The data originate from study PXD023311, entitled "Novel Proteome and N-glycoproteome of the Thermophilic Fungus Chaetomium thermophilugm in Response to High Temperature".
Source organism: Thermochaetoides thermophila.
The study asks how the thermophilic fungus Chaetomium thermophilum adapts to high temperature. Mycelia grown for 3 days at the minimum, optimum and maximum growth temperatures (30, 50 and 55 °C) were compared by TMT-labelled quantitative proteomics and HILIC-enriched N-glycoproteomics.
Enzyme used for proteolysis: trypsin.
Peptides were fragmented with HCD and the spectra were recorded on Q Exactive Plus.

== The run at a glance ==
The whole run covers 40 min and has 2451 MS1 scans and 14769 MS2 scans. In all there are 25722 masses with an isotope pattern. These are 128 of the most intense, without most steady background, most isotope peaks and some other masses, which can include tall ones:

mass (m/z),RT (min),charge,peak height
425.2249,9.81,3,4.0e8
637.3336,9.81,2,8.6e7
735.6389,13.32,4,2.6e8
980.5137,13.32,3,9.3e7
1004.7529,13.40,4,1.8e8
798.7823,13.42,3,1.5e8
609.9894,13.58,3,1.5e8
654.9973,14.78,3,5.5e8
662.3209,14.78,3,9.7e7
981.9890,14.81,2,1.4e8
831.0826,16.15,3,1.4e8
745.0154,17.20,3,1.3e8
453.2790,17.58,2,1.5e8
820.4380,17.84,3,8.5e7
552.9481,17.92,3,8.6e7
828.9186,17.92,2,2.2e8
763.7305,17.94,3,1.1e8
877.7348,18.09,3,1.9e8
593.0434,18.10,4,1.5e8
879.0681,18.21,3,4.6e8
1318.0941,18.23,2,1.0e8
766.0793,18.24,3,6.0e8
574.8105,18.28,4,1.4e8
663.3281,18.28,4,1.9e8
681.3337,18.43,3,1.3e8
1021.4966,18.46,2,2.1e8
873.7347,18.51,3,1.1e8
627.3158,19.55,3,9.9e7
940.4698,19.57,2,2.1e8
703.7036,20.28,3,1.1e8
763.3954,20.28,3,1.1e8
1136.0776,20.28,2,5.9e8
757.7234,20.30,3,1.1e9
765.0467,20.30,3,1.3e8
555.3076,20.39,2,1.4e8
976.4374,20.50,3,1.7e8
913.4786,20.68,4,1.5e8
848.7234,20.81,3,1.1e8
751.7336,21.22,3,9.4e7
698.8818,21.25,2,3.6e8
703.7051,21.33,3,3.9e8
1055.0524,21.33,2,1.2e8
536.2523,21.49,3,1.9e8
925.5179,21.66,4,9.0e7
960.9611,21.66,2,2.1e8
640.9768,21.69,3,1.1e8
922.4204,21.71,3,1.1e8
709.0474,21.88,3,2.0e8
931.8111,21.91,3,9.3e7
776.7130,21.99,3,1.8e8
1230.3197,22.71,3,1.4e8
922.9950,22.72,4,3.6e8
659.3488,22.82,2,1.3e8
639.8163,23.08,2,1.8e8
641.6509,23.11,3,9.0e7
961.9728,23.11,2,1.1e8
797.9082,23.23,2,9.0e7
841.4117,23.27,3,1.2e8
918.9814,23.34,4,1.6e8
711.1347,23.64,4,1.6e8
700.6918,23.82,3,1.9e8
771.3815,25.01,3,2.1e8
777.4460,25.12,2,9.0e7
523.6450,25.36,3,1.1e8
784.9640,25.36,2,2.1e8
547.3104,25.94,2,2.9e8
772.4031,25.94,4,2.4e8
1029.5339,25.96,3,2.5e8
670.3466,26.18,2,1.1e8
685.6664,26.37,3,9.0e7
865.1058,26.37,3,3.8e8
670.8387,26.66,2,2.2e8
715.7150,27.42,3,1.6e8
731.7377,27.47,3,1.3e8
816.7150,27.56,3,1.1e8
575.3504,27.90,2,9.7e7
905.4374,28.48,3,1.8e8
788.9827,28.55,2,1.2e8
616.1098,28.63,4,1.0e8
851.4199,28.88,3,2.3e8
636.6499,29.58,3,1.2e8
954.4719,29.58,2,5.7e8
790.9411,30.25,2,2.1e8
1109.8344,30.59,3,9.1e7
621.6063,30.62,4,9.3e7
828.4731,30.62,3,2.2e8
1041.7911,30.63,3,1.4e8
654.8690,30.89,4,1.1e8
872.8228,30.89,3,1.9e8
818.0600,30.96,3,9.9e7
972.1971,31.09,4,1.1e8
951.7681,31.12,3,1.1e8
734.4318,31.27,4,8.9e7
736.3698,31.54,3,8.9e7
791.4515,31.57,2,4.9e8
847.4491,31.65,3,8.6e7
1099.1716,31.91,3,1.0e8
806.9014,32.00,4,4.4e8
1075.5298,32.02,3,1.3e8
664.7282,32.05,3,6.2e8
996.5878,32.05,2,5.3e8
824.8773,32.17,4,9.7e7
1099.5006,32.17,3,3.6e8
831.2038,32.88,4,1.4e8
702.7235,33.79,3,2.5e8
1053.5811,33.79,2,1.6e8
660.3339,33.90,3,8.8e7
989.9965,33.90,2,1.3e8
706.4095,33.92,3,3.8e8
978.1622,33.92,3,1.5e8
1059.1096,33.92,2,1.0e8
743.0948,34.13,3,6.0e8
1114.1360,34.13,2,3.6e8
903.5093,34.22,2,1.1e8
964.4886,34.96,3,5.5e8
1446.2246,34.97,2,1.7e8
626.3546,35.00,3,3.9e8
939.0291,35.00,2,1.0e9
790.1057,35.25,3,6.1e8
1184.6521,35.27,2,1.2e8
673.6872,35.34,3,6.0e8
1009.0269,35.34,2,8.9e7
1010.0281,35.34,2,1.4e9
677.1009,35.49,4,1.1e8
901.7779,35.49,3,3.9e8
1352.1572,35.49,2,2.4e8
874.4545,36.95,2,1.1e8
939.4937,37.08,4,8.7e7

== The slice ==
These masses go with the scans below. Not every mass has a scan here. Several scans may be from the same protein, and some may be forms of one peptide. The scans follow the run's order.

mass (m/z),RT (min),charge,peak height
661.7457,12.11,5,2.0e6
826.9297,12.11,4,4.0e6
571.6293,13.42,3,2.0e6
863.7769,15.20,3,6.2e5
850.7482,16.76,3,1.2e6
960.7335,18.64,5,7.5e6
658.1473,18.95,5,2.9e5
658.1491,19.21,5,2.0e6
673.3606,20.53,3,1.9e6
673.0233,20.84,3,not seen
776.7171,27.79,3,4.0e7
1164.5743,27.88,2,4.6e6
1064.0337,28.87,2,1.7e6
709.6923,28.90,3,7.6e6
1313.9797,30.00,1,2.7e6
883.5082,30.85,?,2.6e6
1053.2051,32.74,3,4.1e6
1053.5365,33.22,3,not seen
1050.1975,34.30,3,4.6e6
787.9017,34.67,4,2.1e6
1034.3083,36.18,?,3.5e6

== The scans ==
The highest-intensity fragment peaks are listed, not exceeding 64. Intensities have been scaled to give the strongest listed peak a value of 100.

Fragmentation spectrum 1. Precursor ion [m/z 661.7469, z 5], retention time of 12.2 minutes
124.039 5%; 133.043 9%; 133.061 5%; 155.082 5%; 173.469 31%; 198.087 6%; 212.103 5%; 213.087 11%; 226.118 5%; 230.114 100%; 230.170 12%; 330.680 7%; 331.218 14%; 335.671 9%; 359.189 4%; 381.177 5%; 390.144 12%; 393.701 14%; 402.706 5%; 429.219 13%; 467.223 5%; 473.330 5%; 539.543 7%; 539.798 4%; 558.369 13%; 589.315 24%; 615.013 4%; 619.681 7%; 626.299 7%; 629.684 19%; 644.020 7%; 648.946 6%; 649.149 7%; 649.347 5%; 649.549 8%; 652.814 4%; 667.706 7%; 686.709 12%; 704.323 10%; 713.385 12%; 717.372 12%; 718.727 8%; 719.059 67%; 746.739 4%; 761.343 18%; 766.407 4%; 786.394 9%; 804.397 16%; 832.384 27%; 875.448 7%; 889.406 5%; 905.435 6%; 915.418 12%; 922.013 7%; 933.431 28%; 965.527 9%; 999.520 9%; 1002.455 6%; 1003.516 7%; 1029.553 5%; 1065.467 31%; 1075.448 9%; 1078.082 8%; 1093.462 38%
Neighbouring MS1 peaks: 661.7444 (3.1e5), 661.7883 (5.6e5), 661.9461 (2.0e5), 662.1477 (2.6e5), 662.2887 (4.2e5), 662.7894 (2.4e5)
Annotation:
y2 +PK(tmt) 473.330
y5++ +K(tmt)ER 558.369
y12++ 922.013
y12+++ 615.013
y13++ +S 965.527
y13+++ 644.020
y14+++ +A 667.706
y15++ +G 1029.553
y15+++ 686.709
y16++ +P 1078.082
y16+++ 719.059
b5 589.315
b7 +AG 717.372
b8 +S 804.397
b9 +A 875.448
b11 +AG 1003.516
b8-H2O 786.394
parent-CH4SO^5 648.946
internal SAA-H2O 212.103
internal PGA 226.118
internal SAA 230.114
whole tag 230.170
parent-CH4SO^5 isotope 649.149
parent-CH4SO^5 2nd isotope 649.347
parent-CH4SO^5 3rd isotope 649.549
Interpretation: (tmt)-GGSSAAGSAAGM(ox)PGASGNAQNQDK(tmt)ERPK(tmt)
Assignment confidence: 90%
Source protein: Sm domain-containing protein (CTHT_0011670, G0S0Y4, Chaetomium thermophilum)

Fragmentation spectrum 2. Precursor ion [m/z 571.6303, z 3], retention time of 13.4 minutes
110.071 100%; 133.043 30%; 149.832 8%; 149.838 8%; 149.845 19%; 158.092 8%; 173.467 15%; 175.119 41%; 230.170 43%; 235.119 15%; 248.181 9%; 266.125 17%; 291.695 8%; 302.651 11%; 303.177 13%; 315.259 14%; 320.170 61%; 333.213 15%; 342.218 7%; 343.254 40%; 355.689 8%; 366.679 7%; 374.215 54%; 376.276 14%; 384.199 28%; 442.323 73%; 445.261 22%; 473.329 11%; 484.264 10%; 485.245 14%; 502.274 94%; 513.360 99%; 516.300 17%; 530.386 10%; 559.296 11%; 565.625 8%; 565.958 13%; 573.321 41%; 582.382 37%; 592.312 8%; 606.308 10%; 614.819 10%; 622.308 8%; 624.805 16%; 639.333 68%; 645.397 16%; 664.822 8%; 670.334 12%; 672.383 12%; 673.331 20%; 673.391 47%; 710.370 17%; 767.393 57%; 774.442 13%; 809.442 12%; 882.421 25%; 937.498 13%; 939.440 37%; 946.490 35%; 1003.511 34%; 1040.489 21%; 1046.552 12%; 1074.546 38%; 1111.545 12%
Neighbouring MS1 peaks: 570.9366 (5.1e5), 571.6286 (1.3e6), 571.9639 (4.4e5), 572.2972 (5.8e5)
Annotation:
y1 +R 175.119
y2 +Q 303.177
y3 +A 374.215
y4 +Q 502.274
y5 +H 639.333
y5++ 320.170
y6 +A 710.370
y6++ 355.689
y7 +G 767.393
y7++ 384.199
y8 +D 882.421
y9 +G 939.440
y10 +T 1040.489
b1 +(tmt)-I 343.254
b2 +V 442.323
b3 +A 513.360
b4 +C(cam) 673.391
b5 +T 774.442
b7 +GD 946.490
b8 +G 1003.511
b9 +A 1074.546
b10++ +H 606.308
b11++ +Q 670.334
y1-NH3 158.092
y4-H2O 484.264
y4-NH3 485.245
y5-NH3 622.308
a1 315.259
a4 645.397
a9 1046.552
parent-H2O+++ 565.625
parent-NH3+++ 565.958
internal HQ 266.125
Imm-H 110.071
Imm-C(cam) 133.043
whole tag 230.170
Interpretation: (tmt)-IVAC(cam)TGDGAHQAQR
Assignment confidence: 99%
Source protein: Alanine--tRNA ligase (ALA1, G0SF58, Chaetomium thermophilum)

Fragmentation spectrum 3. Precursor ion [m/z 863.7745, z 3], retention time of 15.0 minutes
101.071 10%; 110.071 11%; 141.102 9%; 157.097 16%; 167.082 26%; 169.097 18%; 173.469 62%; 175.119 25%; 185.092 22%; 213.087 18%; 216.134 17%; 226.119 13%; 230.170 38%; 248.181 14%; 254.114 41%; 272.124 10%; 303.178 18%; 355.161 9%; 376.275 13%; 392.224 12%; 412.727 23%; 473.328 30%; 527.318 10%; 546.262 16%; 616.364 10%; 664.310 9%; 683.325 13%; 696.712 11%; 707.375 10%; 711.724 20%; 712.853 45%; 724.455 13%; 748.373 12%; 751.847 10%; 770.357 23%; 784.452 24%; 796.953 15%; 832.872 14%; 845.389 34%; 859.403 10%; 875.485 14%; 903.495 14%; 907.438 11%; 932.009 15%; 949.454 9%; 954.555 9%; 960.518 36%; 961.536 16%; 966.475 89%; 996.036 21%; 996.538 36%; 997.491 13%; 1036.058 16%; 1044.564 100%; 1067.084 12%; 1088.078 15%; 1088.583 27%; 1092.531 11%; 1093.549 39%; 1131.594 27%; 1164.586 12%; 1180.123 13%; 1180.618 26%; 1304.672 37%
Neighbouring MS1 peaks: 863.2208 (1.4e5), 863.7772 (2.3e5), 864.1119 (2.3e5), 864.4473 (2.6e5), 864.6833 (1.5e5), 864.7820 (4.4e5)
Annotation:
y1 +R 175.119
y2 +Q 303.178
y4 +NE 546.262
y5 +H 683.325
y6 +S 770.357
y8 +PV 966.475
y11 +PLQ 1304.672
y14++ +GSK(tmt) 903.495
y15++ +G 932.009
y16++ +G 960.518
y17++ +A 996.036
y18++ +P 1044.564
y19++ +S 1088.078
y20++ +S 1131.594
y21++ +P 1180.123
y8-NH3 949.454
y18-NH3++ 1036.058
b2-H2O 213.087
internal PAG 226.119
internal PSS-H2O 254.114
internal PSS 272.124
internal PVSHNE 664.310
Imm-Q 101.071
Imm-H 110.071
whole tag 230.170
y17++ isotope 996.538
y19++ isotope 1088.583
y21++ isotope 1180.618
Interpretation: (ac)-STPSSPAGGGSK(tmt)PLQPVSHNEQR
Assignment confidence: 90%
Source protein: Uncharacterized protein (CTHT_0015290, G0S1Y4, Chaetomium thermophilum)

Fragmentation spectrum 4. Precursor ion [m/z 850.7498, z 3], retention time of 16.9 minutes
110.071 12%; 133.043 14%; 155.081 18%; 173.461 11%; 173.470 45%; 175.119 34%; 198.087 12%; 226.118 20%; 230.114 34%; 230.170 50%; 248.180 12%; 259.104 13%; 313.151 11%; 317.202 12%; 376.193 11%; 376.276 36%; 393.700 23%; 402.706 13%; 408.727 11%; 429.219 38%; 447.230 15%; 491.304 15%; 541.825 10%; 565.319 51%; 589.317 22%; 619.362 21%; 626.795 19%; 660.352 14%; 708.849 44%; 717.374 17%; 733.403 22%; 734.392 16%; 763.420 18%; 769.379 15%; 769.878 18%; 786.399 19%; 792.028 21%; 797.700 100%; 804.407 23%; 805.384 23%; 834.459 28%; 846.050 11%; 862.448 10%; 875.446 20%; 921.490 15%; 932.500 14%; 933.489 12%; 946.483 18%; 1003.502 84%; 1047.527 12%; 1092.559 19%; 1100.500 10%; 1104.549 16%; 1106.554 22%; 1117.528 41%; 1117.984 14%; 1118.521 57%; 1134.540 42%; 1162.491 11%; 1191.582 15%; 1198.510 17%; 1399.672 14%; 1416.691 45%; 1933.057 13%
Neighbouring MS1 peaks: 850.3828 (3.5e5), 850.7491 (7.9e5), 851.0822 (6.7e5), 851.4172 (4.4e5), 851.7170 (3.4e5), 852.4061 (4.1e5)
Relative to scan 1, this peptide measures about 754.47 Da lighter. Recurring here: scan 1's b5, b7, b8, b9 and b11.
Annotation:
y1 +K(tmt) 376.276
y2 +D 491.304
y3 +Q 619.362
y4 +N(deam) 734.392
y5 +Q 862.448
y6 +A 933.489
y7 +N 1047.527
y8 +G 1104.549
y9 +S 1191.582
y12 +PGA 1416.691
y12++ 708.849
b5 589.317
b6 +A 660.352
b7 +G 717.374
b8 +S 804.407
b9 +A 875.446
b10 +A 946.483
b11 +G 1003.502
b12 +M 1134.540
y12-NH3 1399.672
b8-H2O 786.399
a12 1106.554
internal PGA 226.118
internal SAA 230.114
internal SGN 259.104
internal PGAS 313.151
whole tag 230.170
Interpretation: (tmt)-GGSSAAGSAAGMPGASGNAQN(deam)QDK(tmt)
Assignment confidence: 70%
Other contenders: (tmt)-GGSSAAGSAAGMPGASGNAQ(deam)NQDK(tmt) 20%
Localization is not certain.
Source protein: Sm domain-containing protein (CTHT_0011670, G0S0Y4, Chaetomium thermophilum)

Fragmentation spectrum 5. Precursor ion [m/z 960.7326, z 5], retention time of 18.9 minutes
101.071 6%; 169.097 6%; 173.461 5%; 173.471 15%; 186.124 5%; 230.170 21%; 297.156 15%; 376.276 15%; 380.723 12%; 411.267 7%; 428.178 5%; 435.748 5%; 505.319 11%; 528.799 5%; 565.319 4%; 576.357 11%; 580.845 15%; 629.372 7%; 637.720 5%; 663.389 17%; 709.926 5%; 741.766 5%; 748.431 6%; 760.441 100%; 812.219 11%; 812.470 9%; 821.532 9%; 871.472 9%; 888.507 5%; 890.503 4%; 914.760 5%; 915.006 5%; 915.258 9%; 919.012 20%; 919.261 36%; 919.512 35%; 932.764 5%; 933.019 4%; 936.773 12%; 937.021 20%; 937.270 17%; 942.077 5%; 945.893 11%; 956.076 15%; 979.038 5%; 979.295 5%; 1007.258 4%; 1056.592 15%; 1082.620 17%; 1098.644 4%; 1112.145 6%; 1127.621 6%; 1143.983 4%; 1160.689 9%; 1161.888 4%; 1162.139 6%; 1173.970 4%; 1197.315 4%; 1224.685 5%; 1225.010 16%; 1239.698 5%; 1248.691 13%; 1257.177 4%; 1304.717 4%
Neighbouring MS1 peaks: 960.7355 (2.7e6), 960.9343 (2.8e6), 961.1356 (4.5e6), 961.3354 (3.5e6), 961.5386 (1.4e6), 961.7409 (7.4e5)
Annotation:
y1 +K(tmt) 376.276
y2 +E 505.319
y3 +A 576.357
y4 +S 663.389
y5 +P 760.441
y5++ 380.723
y6 +Q 888.507
y8 +PA 1056.592
y8++ 528.799
y9 +A 1127.621
b3 +(tmt)-FSK(tmt) 821.532
b3++ 411.267
b6 +PQN 1160.689
b6++ 580.845
b7++ +P 629.372
b11++ 956.076
b11+++ 637.720
b14++ +PSQ 1112.145
b14+++ 741.766
b17++ +PAS 1239.698
b18+++ +K(tmt) 945.893
b20+++ +PS 1007.258
b22+++ +PE 1082.620
b24+++ +PS 1143.983
b26+++ +QD 1225.010
b27+++ +A 1248.691
b29+++ +PA 1304.717
y6-NH3 871.472
y6-H2O++ 435.748
internal PA 169.097
internal PAQ 297.156
internal PSQD 428.178
Imm-Q 101.071
whole tag 230.170
Interpretation: (tmt)-FSK(tmt)PQNPPAQK(tmt)PSQPASK(tmt)PSPEPSQDAPAQPSAEK(tmt)
Assignment confidence: 99%
Source protein: Mitochondrial import inner membrane translocase subunit TIM50 (CTHT_0074700, G0SI68, Chaetomium thermophilum)

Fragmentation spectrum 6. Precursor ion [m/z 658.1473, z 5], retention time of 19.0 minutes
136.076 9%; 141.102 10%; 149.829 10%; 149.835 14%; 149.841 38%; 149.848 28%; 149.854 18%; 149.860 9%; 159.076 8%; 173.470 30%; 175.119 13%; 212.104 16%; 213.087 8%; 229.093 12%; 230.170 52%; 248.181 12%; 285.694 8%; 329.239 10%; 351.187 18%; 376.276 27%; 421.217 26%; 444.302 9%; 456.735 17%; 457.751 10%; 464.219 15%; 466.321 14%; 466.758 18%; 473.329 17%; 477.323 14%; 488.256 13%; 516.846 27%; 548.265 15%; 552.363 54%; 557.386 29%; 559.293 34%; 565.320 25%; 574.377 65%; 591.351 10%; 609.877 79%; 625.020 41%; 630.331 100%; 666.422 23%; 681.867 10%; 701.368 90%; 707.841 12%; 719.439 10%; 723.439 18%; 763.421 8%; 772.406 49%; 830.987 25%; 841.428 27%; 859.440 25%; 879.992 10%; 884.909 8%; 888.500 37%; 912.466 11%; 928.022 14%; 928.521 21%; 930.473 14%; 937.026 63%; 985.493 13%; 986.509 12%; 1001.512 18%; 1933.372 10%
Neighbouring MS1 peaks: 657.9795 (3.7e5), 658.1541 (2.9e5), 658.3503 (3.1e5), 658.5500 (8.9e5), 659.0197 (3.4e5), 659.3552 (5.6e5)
Annotation:
y1 +K(tmt) 376.276
y2 +T 477.323
y3 +P 574.377
y4++ +K(tmt) 466.321
y5++ +T 516.846
y6++ +A 552.363
y7++ +D 609.877
y8++ +I 666.422
y9++ +N 723.439
y12++ +GGT 830.987
y13++ +N(deam) 888.500
y14++ +P 937.026
y14+++ 625.020
b2 +(tmt)-EE 488.256
b3 +A 559.293
b4 +A 630.331
b5 +A 701.368
b6 +A 772.406
b7 +S 859.440
b8 +A 930.473
b9 +A 1001.512
y13-NH3++ 879.992
y14-H2O++ 928.022
y14-NH3++ 928.521
b7-H2O 841.428
b8-H2O 912.466
internal AS 159.076
internal PN(deam) 213.087
internal NN 229.093
whole tag 230.170
Interpretation: (tmt)-EEAAAASAANNNAPN(deam)GGTNIDATK(tmt)PTK(tmt)
Assignment confidence: 90%
Source protein: Uncharacterized protein (CTHT_0046190, G0S9K3, Chaetomium thermophilum)

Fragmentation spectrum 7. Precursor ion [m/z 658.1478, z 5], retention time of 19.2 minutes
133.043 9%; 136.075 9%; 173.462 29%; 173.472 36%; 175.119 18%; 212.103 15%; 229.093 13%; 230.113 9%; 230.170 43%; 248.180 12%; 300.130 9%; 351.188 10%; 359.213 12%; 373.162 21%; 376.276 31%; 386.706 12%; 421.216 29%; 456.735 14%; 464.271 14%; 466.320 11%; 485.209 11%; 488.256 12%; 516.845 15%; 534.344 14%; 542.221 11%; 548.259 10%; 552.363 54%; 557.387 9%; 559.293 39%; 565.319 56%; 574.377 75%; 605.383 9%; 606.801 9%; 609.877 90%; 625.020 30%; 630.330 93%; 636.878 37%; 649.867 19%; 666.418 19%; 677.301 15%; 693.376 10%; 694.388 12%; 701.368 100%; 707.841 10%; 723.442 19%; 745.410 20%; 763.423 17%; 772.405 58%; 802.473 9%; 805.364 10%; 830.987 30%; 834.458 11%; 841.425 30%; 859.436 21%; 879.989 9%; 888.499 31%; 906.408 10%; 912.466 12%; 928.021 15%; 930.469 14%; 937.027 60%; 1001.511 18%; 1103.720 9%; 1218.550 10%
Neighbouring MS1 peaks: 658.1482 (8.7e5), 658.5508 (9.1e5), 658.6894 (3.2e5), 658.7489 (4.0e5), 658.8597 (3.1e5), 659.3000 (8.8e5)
The same precursor as scan 6 and at about the same time. Recurring here: that scan's y6++, y7++, y8++, y9++, y12++, y13++, y14++ and y14+++.
Annotation:
y1 +K(tmt) 376.276
y3 +PT 574.377
y4++ +K(tmt) 466.320
y5++ +T 516.845
y6 +A 1103.720
y6++ 552.363
y7++ +D 609.877
y8++ +I 666.418
y9++ +N 723.442
y11++ +GT 802.473
y12++ +G 830.987
y13++ +N(deam) 888.499
y14++ +P 937.027
y14+++ 625.020
b1 +(tmt)-E 359.213
b2 +E 488.256
b3 +A 559.293
b4 +A 630.330
b5 +A 701.368
b6 +A 772.405
b7 +S 859.436
b8 +A 930.469
b9 +A 1001.511
y13-NH3++ 879.989
y14-H2O++ 928.021
b7-H2O 841.425
b8-H2O 912.466
internal AAS-H2O 212.103
internal NN 229.093
internal AAS 230.113
internal ANN 300.130
internal PN(deam)GGTN 542.221
whole tag 230.170
Interpretation: (tmt)-EEAAAASAANNNAPN(deam)GGTNIDATK(tmt)PTK(tmt)
Assignment confidence: 90%
Source protein: Uncharacterized protein (CTHT_0046190, G0S9K3, Chaetomium thermophilum)

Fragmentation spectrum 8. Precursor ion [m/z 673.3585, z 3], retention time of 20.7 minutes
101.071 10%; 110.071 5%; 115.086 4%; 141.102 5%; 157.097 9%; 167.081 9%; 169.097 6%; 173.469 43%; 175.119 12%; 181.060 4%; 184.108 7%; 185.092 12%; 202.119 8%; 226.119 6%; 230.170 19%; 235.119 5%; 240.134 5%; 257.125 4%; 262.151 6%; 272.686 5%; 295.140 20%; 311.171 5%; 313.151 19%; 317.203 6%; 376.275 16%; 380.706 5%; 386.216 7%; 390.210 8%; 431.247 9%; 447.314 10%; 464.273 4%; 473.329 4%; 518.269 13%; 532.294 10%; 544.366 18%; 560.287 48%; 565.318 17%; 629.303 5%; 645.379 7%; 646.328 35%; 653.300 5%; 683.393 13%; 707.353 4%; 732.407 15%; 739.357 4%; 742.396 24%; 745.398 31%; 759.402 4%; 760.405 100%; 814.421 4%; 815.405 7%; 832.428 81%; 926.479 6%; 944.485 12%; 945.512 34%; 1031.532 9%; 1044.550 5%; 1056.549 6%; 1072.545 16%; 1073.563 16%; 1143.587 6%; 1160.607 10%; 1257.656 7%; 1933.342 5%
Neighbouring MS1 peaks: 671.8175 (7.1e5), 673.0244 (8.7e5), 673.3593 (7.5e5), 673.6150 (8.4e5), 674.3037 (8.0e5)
Annotation:
y1 +R 175.119
y2 +S 262.151
y3 +Q 390.210
y4 +Q 518.269
y5 +Q 646.328
y6 +V 745.398
y7 +S 832.428
y8 +L 945.512
y9 +Q 1073.563
y10 +S 1160.607
y11 +P 1257.656
b1 +(tmt)-S 317.203
b2 +N 431.247
b3 +E 560.287
b5 +LS 760.405
b7 +PS 944.485
b8 +Q 1072.545
y5-NH3 629.303
y7-H2O 814.421
y7-NH3 815.405
y9-NH3 1056.549
b5-H2O 742.396
b7-H2O 926.479
a3 532.294
a5 732.407
a8 1044.550
internal SP-CO 157.097
internal SP-H2O 167.081
internal SP 185.092
internal QQ 257.125
internal PSQ-H2O 295.140
internal PSQ 313.151
Imm-Q 101.071
whole tag 230.170
Interpretation: (tmt)-SNELSPSQLSVQQQSR at M+1
Assignment confidence: 99%
Source protein: 3-phytase (CTHT_0069970, G0SHG8, Chaetomium thermophilum)

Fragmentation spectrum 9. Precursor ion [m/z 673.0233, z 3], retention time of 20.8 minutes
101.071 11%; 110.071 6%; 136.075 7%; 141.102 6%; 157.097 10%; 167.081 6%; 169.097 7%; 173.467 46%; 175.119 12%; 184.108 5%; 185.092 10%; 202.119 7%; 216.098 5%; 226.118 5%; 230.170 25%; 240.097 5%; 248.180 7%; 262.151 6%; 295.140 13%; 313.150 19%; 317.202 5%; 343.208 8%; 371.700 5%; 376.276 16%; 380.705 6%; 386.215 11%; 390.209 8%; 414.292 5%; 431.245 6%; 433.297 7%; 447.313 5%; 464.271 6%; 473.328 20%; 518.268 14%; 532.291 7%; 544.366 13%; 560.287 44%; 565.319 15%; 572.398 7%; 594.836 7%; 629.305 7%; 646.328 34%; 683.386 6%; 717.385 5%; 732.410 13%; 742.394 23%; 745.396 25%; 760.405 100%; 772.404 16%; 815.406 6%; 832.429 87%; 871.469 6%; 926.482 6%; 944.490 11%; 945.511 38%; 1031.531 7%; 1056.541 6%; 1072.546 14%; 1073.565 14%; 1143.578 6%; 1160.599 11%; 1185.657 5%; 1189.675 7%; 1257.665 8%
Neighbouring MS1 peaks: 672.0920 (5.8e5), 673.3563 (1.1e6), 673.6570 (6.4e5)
Annotation:
y1 +R 175.119
y2 +S 262.151
y3 +Q 390.209
y4 +Q 518.268
y5 +Q 646.328
y6 +V 745.396
y7 +S 832.429
y8 +L 945.511
y9 +Q 1073.565
y10 +S 1160.599
y11 +P 1257.665
b1 +(tmt)-S 317.202
b2 +N 431.245
b3 +E 560.287
b5 +LS 760.405
b7 +PS 944.490
b8 +Q 1072.546
y5-NH3 629.305
y7-NH3 815.406
y9-NH3 1056.541
y10-NH3 1143.578
b5-H2O 742.394
b7-H2O 926.482
a3 532.291
a5 732.410
internal SP-CO 157.097
internal SP-H2O 167.081
internal SP 185.092
internal SQ 216.098
internal PSQ-H2O 295.140
internal PSQ 313.150
Imm-Q 101.071
whole tag 230.170
Interpretation: (tmt)-SNELSPSQLSVQQQSR
Assignment confidence: 99%
Source protein: 3-phytase (CTHT_0069970, G0SHG8, Chaetomium thermophilum)

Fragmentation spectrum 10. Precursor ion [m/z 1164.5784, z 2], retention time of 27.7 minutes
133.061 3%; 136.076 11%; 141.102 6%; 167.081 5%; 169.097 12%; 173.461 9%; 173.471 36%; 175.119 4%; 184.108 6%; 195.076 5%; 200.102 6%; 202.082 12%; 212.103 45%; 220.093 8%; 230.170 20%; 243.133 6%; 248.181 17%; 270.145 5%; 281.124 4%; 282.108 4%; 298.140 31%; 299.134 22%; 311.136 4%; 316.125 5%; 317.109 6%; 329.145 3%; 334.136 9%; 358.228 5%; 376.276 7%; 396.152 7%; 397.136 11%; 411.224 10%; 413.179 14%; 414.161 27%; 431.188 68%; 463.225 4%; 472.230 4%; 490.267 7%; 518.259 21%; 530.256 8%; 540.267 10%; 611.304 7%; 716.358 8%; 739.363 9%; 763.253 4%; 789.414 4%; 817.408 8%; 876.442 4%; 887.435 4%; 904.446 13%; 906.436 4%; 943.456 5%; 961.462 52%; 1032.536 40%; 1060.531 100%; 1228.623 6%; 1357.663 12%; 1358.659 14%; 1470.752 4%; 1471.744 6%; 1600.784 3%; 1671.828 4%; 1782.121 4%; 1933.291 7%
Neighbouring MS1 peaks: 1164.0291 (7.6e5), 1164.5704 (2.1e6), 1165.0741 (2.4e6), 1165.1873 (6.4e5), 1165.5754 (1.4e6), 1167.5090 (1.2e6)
Annotation:
y1 +N 133.061
y2 +S 220.093
y3 +N 334.136
y4 +P 431.188
y5 +V 530.256
b2 +(tmt)-GA 358.228
b3 +C(cam) 518.259
b5 +PT 716.358
b6 +T 817.408
b7 +S 904.446
b8 +G 961.462
b9 +V 1060.531
b11 +PA 1228.623
b12 +E 1357.663
b13 +I 1470.752
y2-H2O 202.082
y3-H2O 316.125
y3-NH3 317.109
y4-H2O 413.179
y4-NH3 414.161
b8-H2O 943.456
a3 490.267
a6 789.414
a7 876.442
a9 1032.536
internal PA-CO 141.102
internal PA 169.097
internal PN-CO 184.108
internal AQ 200.102
internal PN 212.103
internal EI 243.133
internal PNS-H2O 281.124
internal PAE 298.140
internal PNS 299.134
internal EAQ-H2O 311.136
internal EAQ 329.145
internal PAEI 411.224
internal PAEIE 540.267
internal PAEIEA 611.304
whole tag 230.170
b12 isotope 1358.659
b13 isotope 1471.744
Interpretation: (tmt)-GAC(cam)PTTSGVPAEIEAQVPNSN
Assignment confidence: 99%
Source protein: Glucanase (CTHT_0031000, G0S477, Chaetomium thermophilum)

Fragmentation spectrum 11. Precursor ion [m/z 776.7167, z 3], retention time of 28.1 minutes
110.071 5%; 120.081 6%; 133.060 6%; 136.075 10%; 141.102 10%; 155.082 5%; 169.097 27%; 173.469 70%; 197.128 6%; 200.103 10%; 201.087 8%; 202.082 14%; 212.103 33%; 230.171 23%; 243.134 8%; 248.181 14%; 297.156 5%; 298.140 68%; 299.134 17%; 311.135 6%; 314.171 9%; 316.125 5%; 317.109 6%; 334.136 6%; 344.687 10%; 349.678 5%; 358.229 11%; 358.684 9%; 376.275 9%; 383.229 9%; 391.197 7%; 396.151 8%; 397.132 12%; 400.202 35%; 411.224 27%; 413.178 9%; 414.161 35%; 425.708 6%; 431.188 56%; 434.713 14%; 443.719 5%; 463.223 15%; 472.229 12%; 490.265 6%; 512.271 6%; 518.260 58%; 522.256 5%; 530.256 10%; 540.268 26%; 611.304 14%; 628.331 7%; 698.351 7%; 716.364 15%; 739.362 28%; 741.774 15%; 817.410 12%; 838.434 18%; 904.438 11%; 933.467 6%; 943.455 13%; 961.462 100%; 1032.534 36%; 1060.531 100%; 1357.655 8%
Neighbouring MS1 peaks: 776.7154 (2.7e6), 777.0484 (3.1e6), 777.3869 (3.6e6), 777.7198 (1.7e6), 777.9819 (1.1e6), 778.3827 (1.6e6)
The same neutral mass as scan 10, at another charge and at about the same time. The peaks in common include scan 10's b7, b8, b9, b12, y1, y3, y4 and y5.
Annotation:
y1 +N 133.060
y3 +NS 334.136
y4 +P 431.188
y5 +V 530.256
b2 +(tmt)-GA 358.229
b3 +C(cam) 518.260
b5 +PT 716.364
b6 +T 817.410
b7 +S 904.438
b8 +G 961.462
b9 +V 1060.531
b12 +PAE 1357.655
y2-H2O 202.082
y3-H2O 316.125
y3-NH3 317.109
y4-H2O 413.178
y4-NH3 414.161
b5-H2O 698.351
b8-H2O 943.455
a3 490.265
a8 933.467
a9 1032.534
internal PA-CO 141.102
internal PA 169.097
internal VP 197.128
internal AQ 200.103
internal AE 201.087
internal PN 212.103
internal EI 243.134
internal PAE 298.140
internal PNS 299.134
internal AEI 314.171
internal PAEI 411.224
internal PAEIE 540.268
internal PAEIEA 611.304
whole tag 230.171
Interpretation: (tmt)-GAC(cam)PTTSGVPAEIEAQVPNSN
Assignment confidence: 99%
Source protein: Glucanase (CTHT_0031000, G0S477, Chaetomium thermophilum)

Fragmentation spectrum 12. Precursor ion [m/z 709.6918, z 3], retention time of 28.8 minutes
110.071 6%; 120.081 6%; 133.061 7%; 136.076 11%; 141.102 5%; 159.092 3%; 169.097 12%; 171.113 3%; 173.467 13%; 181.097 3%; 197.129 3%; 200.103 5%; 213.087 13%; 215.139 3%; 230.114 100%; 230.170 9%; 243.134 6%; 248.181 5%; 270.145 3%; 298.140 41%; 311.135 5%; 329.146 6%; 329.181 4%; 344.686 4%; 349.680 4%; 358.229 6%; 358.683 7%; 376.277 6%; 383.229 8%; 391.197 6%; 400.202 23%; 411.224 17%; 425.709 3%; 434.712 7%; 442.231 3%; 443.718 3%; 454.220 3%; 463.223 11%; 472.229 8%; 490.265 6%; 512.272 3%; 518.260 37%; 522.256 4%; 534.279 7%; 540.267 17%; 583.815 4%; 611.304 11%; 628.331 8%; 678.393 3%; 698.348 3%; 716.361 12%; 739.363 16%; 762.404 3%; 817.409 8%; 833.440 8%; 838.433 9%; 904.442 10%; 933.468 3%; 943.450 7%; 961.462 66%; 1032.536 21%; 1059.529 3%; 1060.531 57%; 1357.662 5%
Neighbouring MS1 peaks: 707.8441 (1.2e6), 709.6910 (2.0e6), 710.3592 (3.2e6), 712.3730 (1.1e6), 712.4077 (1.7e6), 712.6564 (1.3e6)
Against scan 11, the neutral mass is about 201.07 Da lighter. The peaks in common include that scan's b3, b5, b6, b7, b8, b9, b12 and y1. Shifted by that mass: that scan's y4 to 230.114 (y2 here), y5 to 329.181 (y3 here).
Annotation:
y1 +N 133.061
y2 +P 230.114
y3 +V 329.181
b2 +(tmt)-GA 358.229
b3 +C(cam) 518.260
b5 +PT 716.361
b6 +T 817.409
b7 +S 904.442
b8 +G 961.462
b9 +V 1060.531
b12 +PAE 1357.662
y2-NH3 213.087
b5-H2O 698.348
b8-H2O 943.450
a3 490.265
a8 933.468
a9 1032.536
internal PA-CO 141.102
internal PA 169.097
internal VP 197.129
internal AQ 200.103
internal EI-CO 215.139
internal EI 243.134
internal PAE 298.140
internal EAQ-H2O 311.135
internal EAQ 329.146
internal PAEI 411.224
internal IEAQ 442.231
internal PAEIE 540.267
internal PAEIEA 611.304
whole tag 230.170
Interpretation: (tmt)-GAC(cam)PTTSGVPAEIEAQVPN
Assignment confidence: 99%
Source protein: Glucanase (CTHT_0031000, G0S477, Chaetomium thermophilum)

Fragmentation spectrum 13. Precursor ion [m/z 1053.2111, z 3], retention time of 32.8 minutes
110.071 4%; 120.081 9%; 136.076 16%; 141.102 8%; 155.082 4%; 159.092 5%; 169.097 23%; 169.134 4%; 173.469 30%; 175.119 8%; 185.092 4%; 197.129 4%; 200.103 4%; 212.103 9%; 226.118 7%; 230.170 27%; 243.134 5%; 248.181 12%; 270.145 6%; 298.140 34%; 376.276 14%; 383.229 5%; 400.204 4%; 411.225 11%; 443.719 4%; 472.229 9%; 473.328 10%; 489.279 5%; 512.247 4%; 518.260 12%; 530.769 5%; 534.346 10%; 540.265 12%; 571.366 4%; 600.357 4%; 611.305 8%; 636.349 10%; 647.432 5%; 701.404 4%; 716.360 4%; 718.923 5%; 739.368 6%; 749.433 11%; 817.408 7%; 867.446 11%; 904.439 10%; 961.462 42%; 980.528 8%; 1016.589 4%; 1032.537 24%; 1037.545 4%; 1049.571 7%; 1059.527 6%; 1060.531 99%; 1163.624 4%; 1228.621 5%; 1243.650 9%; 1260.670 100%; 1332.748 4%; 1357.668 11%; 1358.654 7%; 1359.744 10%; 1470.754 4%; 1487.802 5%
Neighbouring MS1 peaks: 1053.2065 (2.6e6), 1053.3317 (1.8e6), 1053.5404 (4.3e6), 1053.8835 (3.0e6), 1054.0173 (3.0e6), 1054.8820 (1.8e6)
Relative to scan 10, the neutral mass is about 829.47 Da heavier. Shared peaks include scan 10's b5, b6, b7, b8, b9, b11, b12 and b13. Moved by the same mass: that scan's y2 to 1049.571 (y9 here), y3 to 1163.624 (y10 here), y4 to 1260.670 (y11 here), y5 to 1359.744 (y12 here).
Annotation:
y1 +R 175.119
y4 +SNI 489.279
y5 +F 636.349
y6 +I 749.433
y9 +SNV 1049.571
y10 +N 1163.624
y11 +P 1260.670
y12 +V 1359.744
y13 +Q 1487.802
b3 +(tmt)-GAC(cam) 518.260
b5 +PT 716.360
b6 +T 817.408
b7 +S 904.439
b8 +G 961.462
b9 +V 1060.531
b11 +PA 1228.621
b12 +E 1357.668
b13 +I 1470.754
y9-NH3 1032.537
y11-NH3 1243.650
internal PA-CO 141.102
internal PA 169.097
internal VP-CO 169.134
internal VP 197.129
internal AQ 200.103
internal PN 212.103
internal EI 243.134
internal PAE 298.140
internal PAEI 411.225
internal PNSNV 512.247
internal PAEIE 540.265
internal PAEIEA 611.305
Imm-F 120.081
whole tag 230.170
Interpretation: (tmt)-GAC(cam)PTTSGVPAEIEAQVPNSNVIFSNIR
Assignment confidence: 99%
Source protein: Glucanase (CTHT_0031000, G0S477, Chaetomium thermophilum)

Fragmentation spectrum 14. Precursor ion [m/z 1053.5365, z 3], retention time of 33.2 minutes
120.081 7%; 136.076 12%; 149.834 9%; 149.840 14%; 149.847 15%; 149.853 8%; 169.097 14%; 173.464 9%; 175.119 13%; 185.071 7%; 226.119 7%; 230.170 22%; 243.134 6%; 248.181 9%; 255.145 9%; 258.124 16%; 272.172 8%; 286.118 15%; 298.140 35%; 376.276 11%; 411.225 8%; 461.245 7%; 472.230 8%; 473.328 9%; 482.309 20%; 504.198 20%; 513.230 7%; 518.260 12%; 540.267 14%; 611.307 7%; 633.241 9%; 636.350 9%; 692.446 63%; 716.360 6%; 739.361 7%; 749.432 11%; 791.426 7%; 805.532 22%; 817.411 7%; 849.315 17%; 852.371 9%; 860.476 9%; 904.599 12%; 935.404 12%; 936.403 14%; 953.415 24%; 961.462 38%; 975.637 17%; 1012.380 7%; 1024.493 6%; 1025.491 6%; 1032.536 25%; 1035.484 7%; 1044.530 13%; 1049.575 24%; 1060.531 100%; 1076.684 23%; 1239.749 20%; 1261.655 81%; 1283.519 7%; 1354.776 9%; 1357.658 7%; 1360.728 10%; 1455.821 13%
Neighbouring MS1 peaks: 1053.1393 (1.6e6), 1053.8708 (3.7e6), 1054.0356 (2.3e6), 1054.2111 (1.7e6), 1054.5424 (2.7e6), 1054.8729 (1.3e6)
Against scan 13, the neutral mass is about 0.98 Da heavier. Recurring here: that scan's b6, b8, b9, b12, y1, y5, y6 and y9. Shifted by that mass: scan 13's y11 to 1261.655, y12 to 1360.728.
Annotation:
y1 +R 175.119
y5 636.350
y6 +I 749.432
y9 +SNV 1049.575
y11 +PN(deam) 1261.655
y12 +V 1360.728
b3 +(tmt)-GAC(cam) 518.260
b5 +PT 716.360
b6 +T 817.411
b8 +SG 961.462
b9 +V 1060.531
b12 +PAE 1357.658
a9 1032.536
internal PAE 298.140
internal PAEI 411.225
internal PN(deam)SNV 513.230
internal PAEIE 540.267
internal PAEIEA 611.307
Imm-F 120.081
whole tag 230.170
Interpretation: (tmt)-GAC(cam)PTTSGVPAEIEAQVPN(deam)SNVIFSNIR
Assignment confidence: 90%
Source protein: Glucanase (CTHT_0031000, G0S477, Chaetomium thermophilum)

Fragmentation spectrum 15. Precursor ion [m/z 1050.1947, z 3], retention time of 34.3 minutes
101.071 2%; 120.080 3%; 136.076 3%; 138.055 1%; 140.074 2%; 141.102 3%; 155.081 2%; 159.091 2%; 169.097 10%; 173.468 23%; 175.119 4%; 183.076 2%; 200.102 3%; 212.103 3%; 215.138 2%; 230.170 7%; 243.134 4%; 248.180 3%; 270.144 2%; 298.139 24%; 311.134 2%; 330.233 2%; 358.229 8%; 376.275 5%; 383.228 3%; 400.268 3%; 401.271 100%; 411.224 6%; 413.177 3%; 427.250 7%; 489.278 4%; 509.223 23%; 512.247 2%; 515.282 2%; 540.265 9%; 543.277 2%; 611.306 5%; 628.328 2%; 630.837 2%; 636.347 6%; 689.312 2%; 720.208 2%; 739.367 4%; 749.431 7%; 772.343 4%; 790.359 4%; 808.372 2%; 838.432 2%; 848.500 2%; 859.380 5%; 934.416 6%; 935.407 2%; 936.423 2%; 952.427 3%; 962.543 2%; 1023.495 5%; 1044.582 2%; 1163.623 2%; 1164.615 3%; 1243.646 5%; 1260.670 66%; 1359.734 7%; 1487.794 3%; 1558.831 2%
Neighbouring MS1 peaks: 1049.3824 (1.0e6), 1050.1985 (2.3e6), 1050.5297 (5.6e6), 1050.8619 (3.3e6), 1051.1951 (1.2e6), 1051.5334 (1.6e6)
Compared with scan 13, the neutral mass is about 9.05 Da lighter. The peaks in common include scan 13's y1, y4, y5, y6, y10, y11, y12 and y13. Shifted by that mass: scan 13's b3 to 509.223, b6 to 808.372, b8 to 952.427.
Annotation:
y1 +R 175.119
y4 +SNI 489.278
y5 +F 636.347
y6 +I 749.431
y7 +V 848.500
y8 +N 962.543
y10 +NS 1163.623
y11 +P 1260.670
y11++ 630.837
y12 +V 1359.734
y13 +Q 1487.794
y14 +A 1558.831
b2 +(tmt)-GA 358.229
b3 +C(triox) 509.223
b6 +PTT 808.372
b8 +SG 952.427
y11-NH3 1243.646
b5-H2O 689.312
b6-H2O 790.359
b8-H2O 934.416
a2 330.233
internal PAE 298.139
internal PAEI 411.224
internal PNSN 413.177
internal PNSNV 512.247
internal PAEIE 540.265
internal PTTSGV 543.277
internal PAEIEA 611.306
Imm-Q 101.071
Imm-F 120.080
whole tag 230.170
Interpretation: (tmt)-GAC(triox)PTTSGVPAEIEAQVPNSNVIFSNIR
Assignment confidence: 90%
Source protein: Glucanase (CTHT_0031000, G0S477, Chaetomium thermophilum)

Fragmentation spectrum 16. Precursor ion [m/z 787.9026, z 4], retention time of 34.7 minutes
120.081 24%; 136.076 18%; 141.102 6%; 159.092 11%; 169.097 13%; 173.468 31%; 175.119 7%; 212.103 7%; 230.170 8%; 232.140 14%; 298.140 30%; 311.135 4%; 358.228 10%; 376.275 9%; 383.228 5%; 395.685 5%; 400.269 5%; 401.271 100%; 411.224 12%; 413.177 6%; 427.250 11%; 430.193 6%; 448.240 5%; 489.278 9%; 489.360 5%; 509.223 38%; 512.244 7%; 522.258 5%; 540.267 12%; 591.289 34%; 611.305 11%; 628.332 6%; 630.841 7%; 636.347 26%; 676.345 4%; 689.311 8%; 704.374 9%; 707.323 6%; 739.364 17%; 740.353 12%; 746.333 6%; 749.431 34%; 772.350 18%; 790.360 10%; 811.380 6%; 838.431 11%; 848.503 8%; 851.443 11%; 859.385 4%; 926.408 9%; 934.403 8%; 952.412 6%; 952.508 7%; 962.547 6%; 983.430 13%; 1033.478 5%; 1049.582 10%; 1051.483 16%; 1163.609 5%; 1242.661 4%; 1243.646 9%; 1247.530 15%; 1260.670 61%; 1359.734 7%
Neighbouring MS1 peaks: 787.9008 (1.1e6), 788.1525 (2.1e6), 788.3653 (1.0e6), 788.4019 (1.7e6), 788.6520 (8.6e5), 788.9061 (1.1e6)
Same neutral mass as scan 15, in a different charge state and at about the same time. Recurring here: that scan's y5, y6, y7, y8, y10, y11, y11++ and y12.
Annotation:
y1 +R 175.119
y4 +SNI 489.278
y5 +F 636.347
y6 +I 749.431
y7 +V 848.503
y8 +N 962.547
y9 +S 1049.582
y10 +N 1163.609
y11 +P 1260.670
y11++ 630.841
y12 +V 1359.734
b2 +(tmt)-GA 358.228
b3 +C(triox) 509.223
b5 +PT 707.323
b8 +TSG 952.412
b9 +V 1051.483
y11-H2O 1242.661
y11-NH3 1243.646
b5-H2O 689.311
b6-H2O 790.360
b8-H2O 934.403
b9-H2O 1033.478
internal PAE 298.140
internal PAEI 411.224
internal PNSN 413.177
internal PNSNV 512.244
internal PAEIE 540.267
internal PAEIEA 611.305
Imm-F 120.081
whole tag 230.170
Interpretation: (tmt)-GAC(triox)PTTSGVPAEIEAQVPNSNVIFSNIR
Assignment confidence: 90%
Source protein: Glucanase (CTHT_0031000, G0S477, Chaetomium thermophilum)

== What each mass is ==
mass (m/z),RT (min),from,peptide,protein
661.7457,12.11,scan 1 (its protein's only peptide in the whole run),(tmt)-GGSSAAGSAAGM(ox)PGASGNAQNQDK(tmt)ERPK(tmt),Sm domain-containing protein (G0S0Y4) (rests on one peptide)
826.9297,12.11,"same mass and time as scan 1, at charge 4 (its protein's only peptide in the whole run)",(tmt)-GGSSAAGSAAGM(ox)PGASGNAQNQDK(tmt)ERPK(tmt),Sm domain-containing protein (G0S0Y4) (rests on one peptide)
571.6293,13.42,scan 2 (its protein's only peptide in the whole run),(tmt)-IVAC(cam)TGDGAHQAQR,ALA1 (rests on one peptide)
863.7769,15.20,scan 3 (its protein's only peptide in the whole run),(ac)-STPSSPAGGGSK(tmt)PLQPVSHNEQR,Uncharacterized protein (G0S1Y4) (rests on one peptide)
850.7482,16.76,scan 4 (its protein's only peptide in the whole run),(tmt)-GGSSAAGSAAGMPGASGNAQN(deam)QDK(tmt) (site uncertain),Sm domain-containing protein (G0S0Y4) (rests on one peptide)
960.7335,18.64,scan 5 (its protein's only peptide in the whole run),(tmt)-FSK(tmt)PQNPPAQK(tmt)PSQPASK(tmt)PSPEPSQDAPAQPSAEK(tmt),Mitochondrial import inner membrane translocase subunit TIM50 (G0SI68) (rests on one peptide)
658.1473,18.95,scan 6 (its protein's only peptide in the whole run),(tmt)-EEAAAASAANNNAPN(deam)GGTNIDATK(tmt)PTK(tmt),Uncharacterized protein (G0S9K3) (rests on one peptide)
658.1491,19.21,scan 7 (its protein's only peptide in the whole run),(tmt)-EEAAAASAANNNAPN(deam)GGTNIDATK(tmt)PTK(tmt),Uncharacterized protein (G0S9K3) (rests on one peptide)
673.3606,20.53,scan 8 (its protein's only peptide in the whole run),(tmt)-SNELSPSQLSVQQQSR at M+1,3-phytase (G0SHG8) (rests on one peptide)
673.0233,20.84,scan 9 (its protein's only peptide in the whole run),(tmt)-SNELSPSQLSVQQQSR,3-phytase (G0SHG8) (rests on one peptide)
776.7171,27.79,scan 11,(tmt)-GAC(cam)PTTSGVPAEIEAQVPNSN,Glucanase (G0S477)
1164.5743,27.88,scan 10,(tmt)-GAC(cam)PTTSGVPAEIEAQVPNSN,Glucanase (G0S477)
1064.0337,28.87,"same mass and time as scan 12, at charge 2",(tmt)-GAC(cam)PTTSGVPAEIEAQVPN,Glucanase (G0S477)
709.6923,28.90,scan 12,(tmt)-GAC(cam)PTTSGVPAEIEAQVPN,Glucanase (G0S477)
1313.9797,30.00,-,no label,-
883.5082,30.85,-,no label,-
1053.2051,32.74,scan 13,(tmt)-GAC(cam)PTTSGVPAEIEAQVPNSNVIFSNIR,Glucanase (G0S477)
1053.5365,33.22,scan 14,(tmt)-GAC(cam)PTTSGVPAEIEAQVPN(deam)SNVIFSNIR,Glucanase (G0S477)
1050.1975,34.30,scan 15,(tmt)-GAC(triox)PTTSGVPAEIEAQVPNSNVIFSNIR,Glucanase (G0S477)
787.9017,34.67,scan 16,(tmt)-GAC(triox)PTTSGVPAEIEAQVPNSNVIFSNIR,Glucanase (G0S477)
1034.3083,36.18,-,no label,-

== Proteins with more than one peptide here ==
- Scans 1 and 4: 2 peptides of Sm domain-containing protein (CTHT_0011670, G0S0Y4, Chaetomium thermophilum). These scans cover residues 31-58 of its 148 residues.
- Scans 10, 11, 12, 13, 14, 15 and 16: 3 peptides of Glucanase (CTHT_0031000, G0S477, Chaetomium thermophilum). These scans cover residues 417-444 of its 530 residues.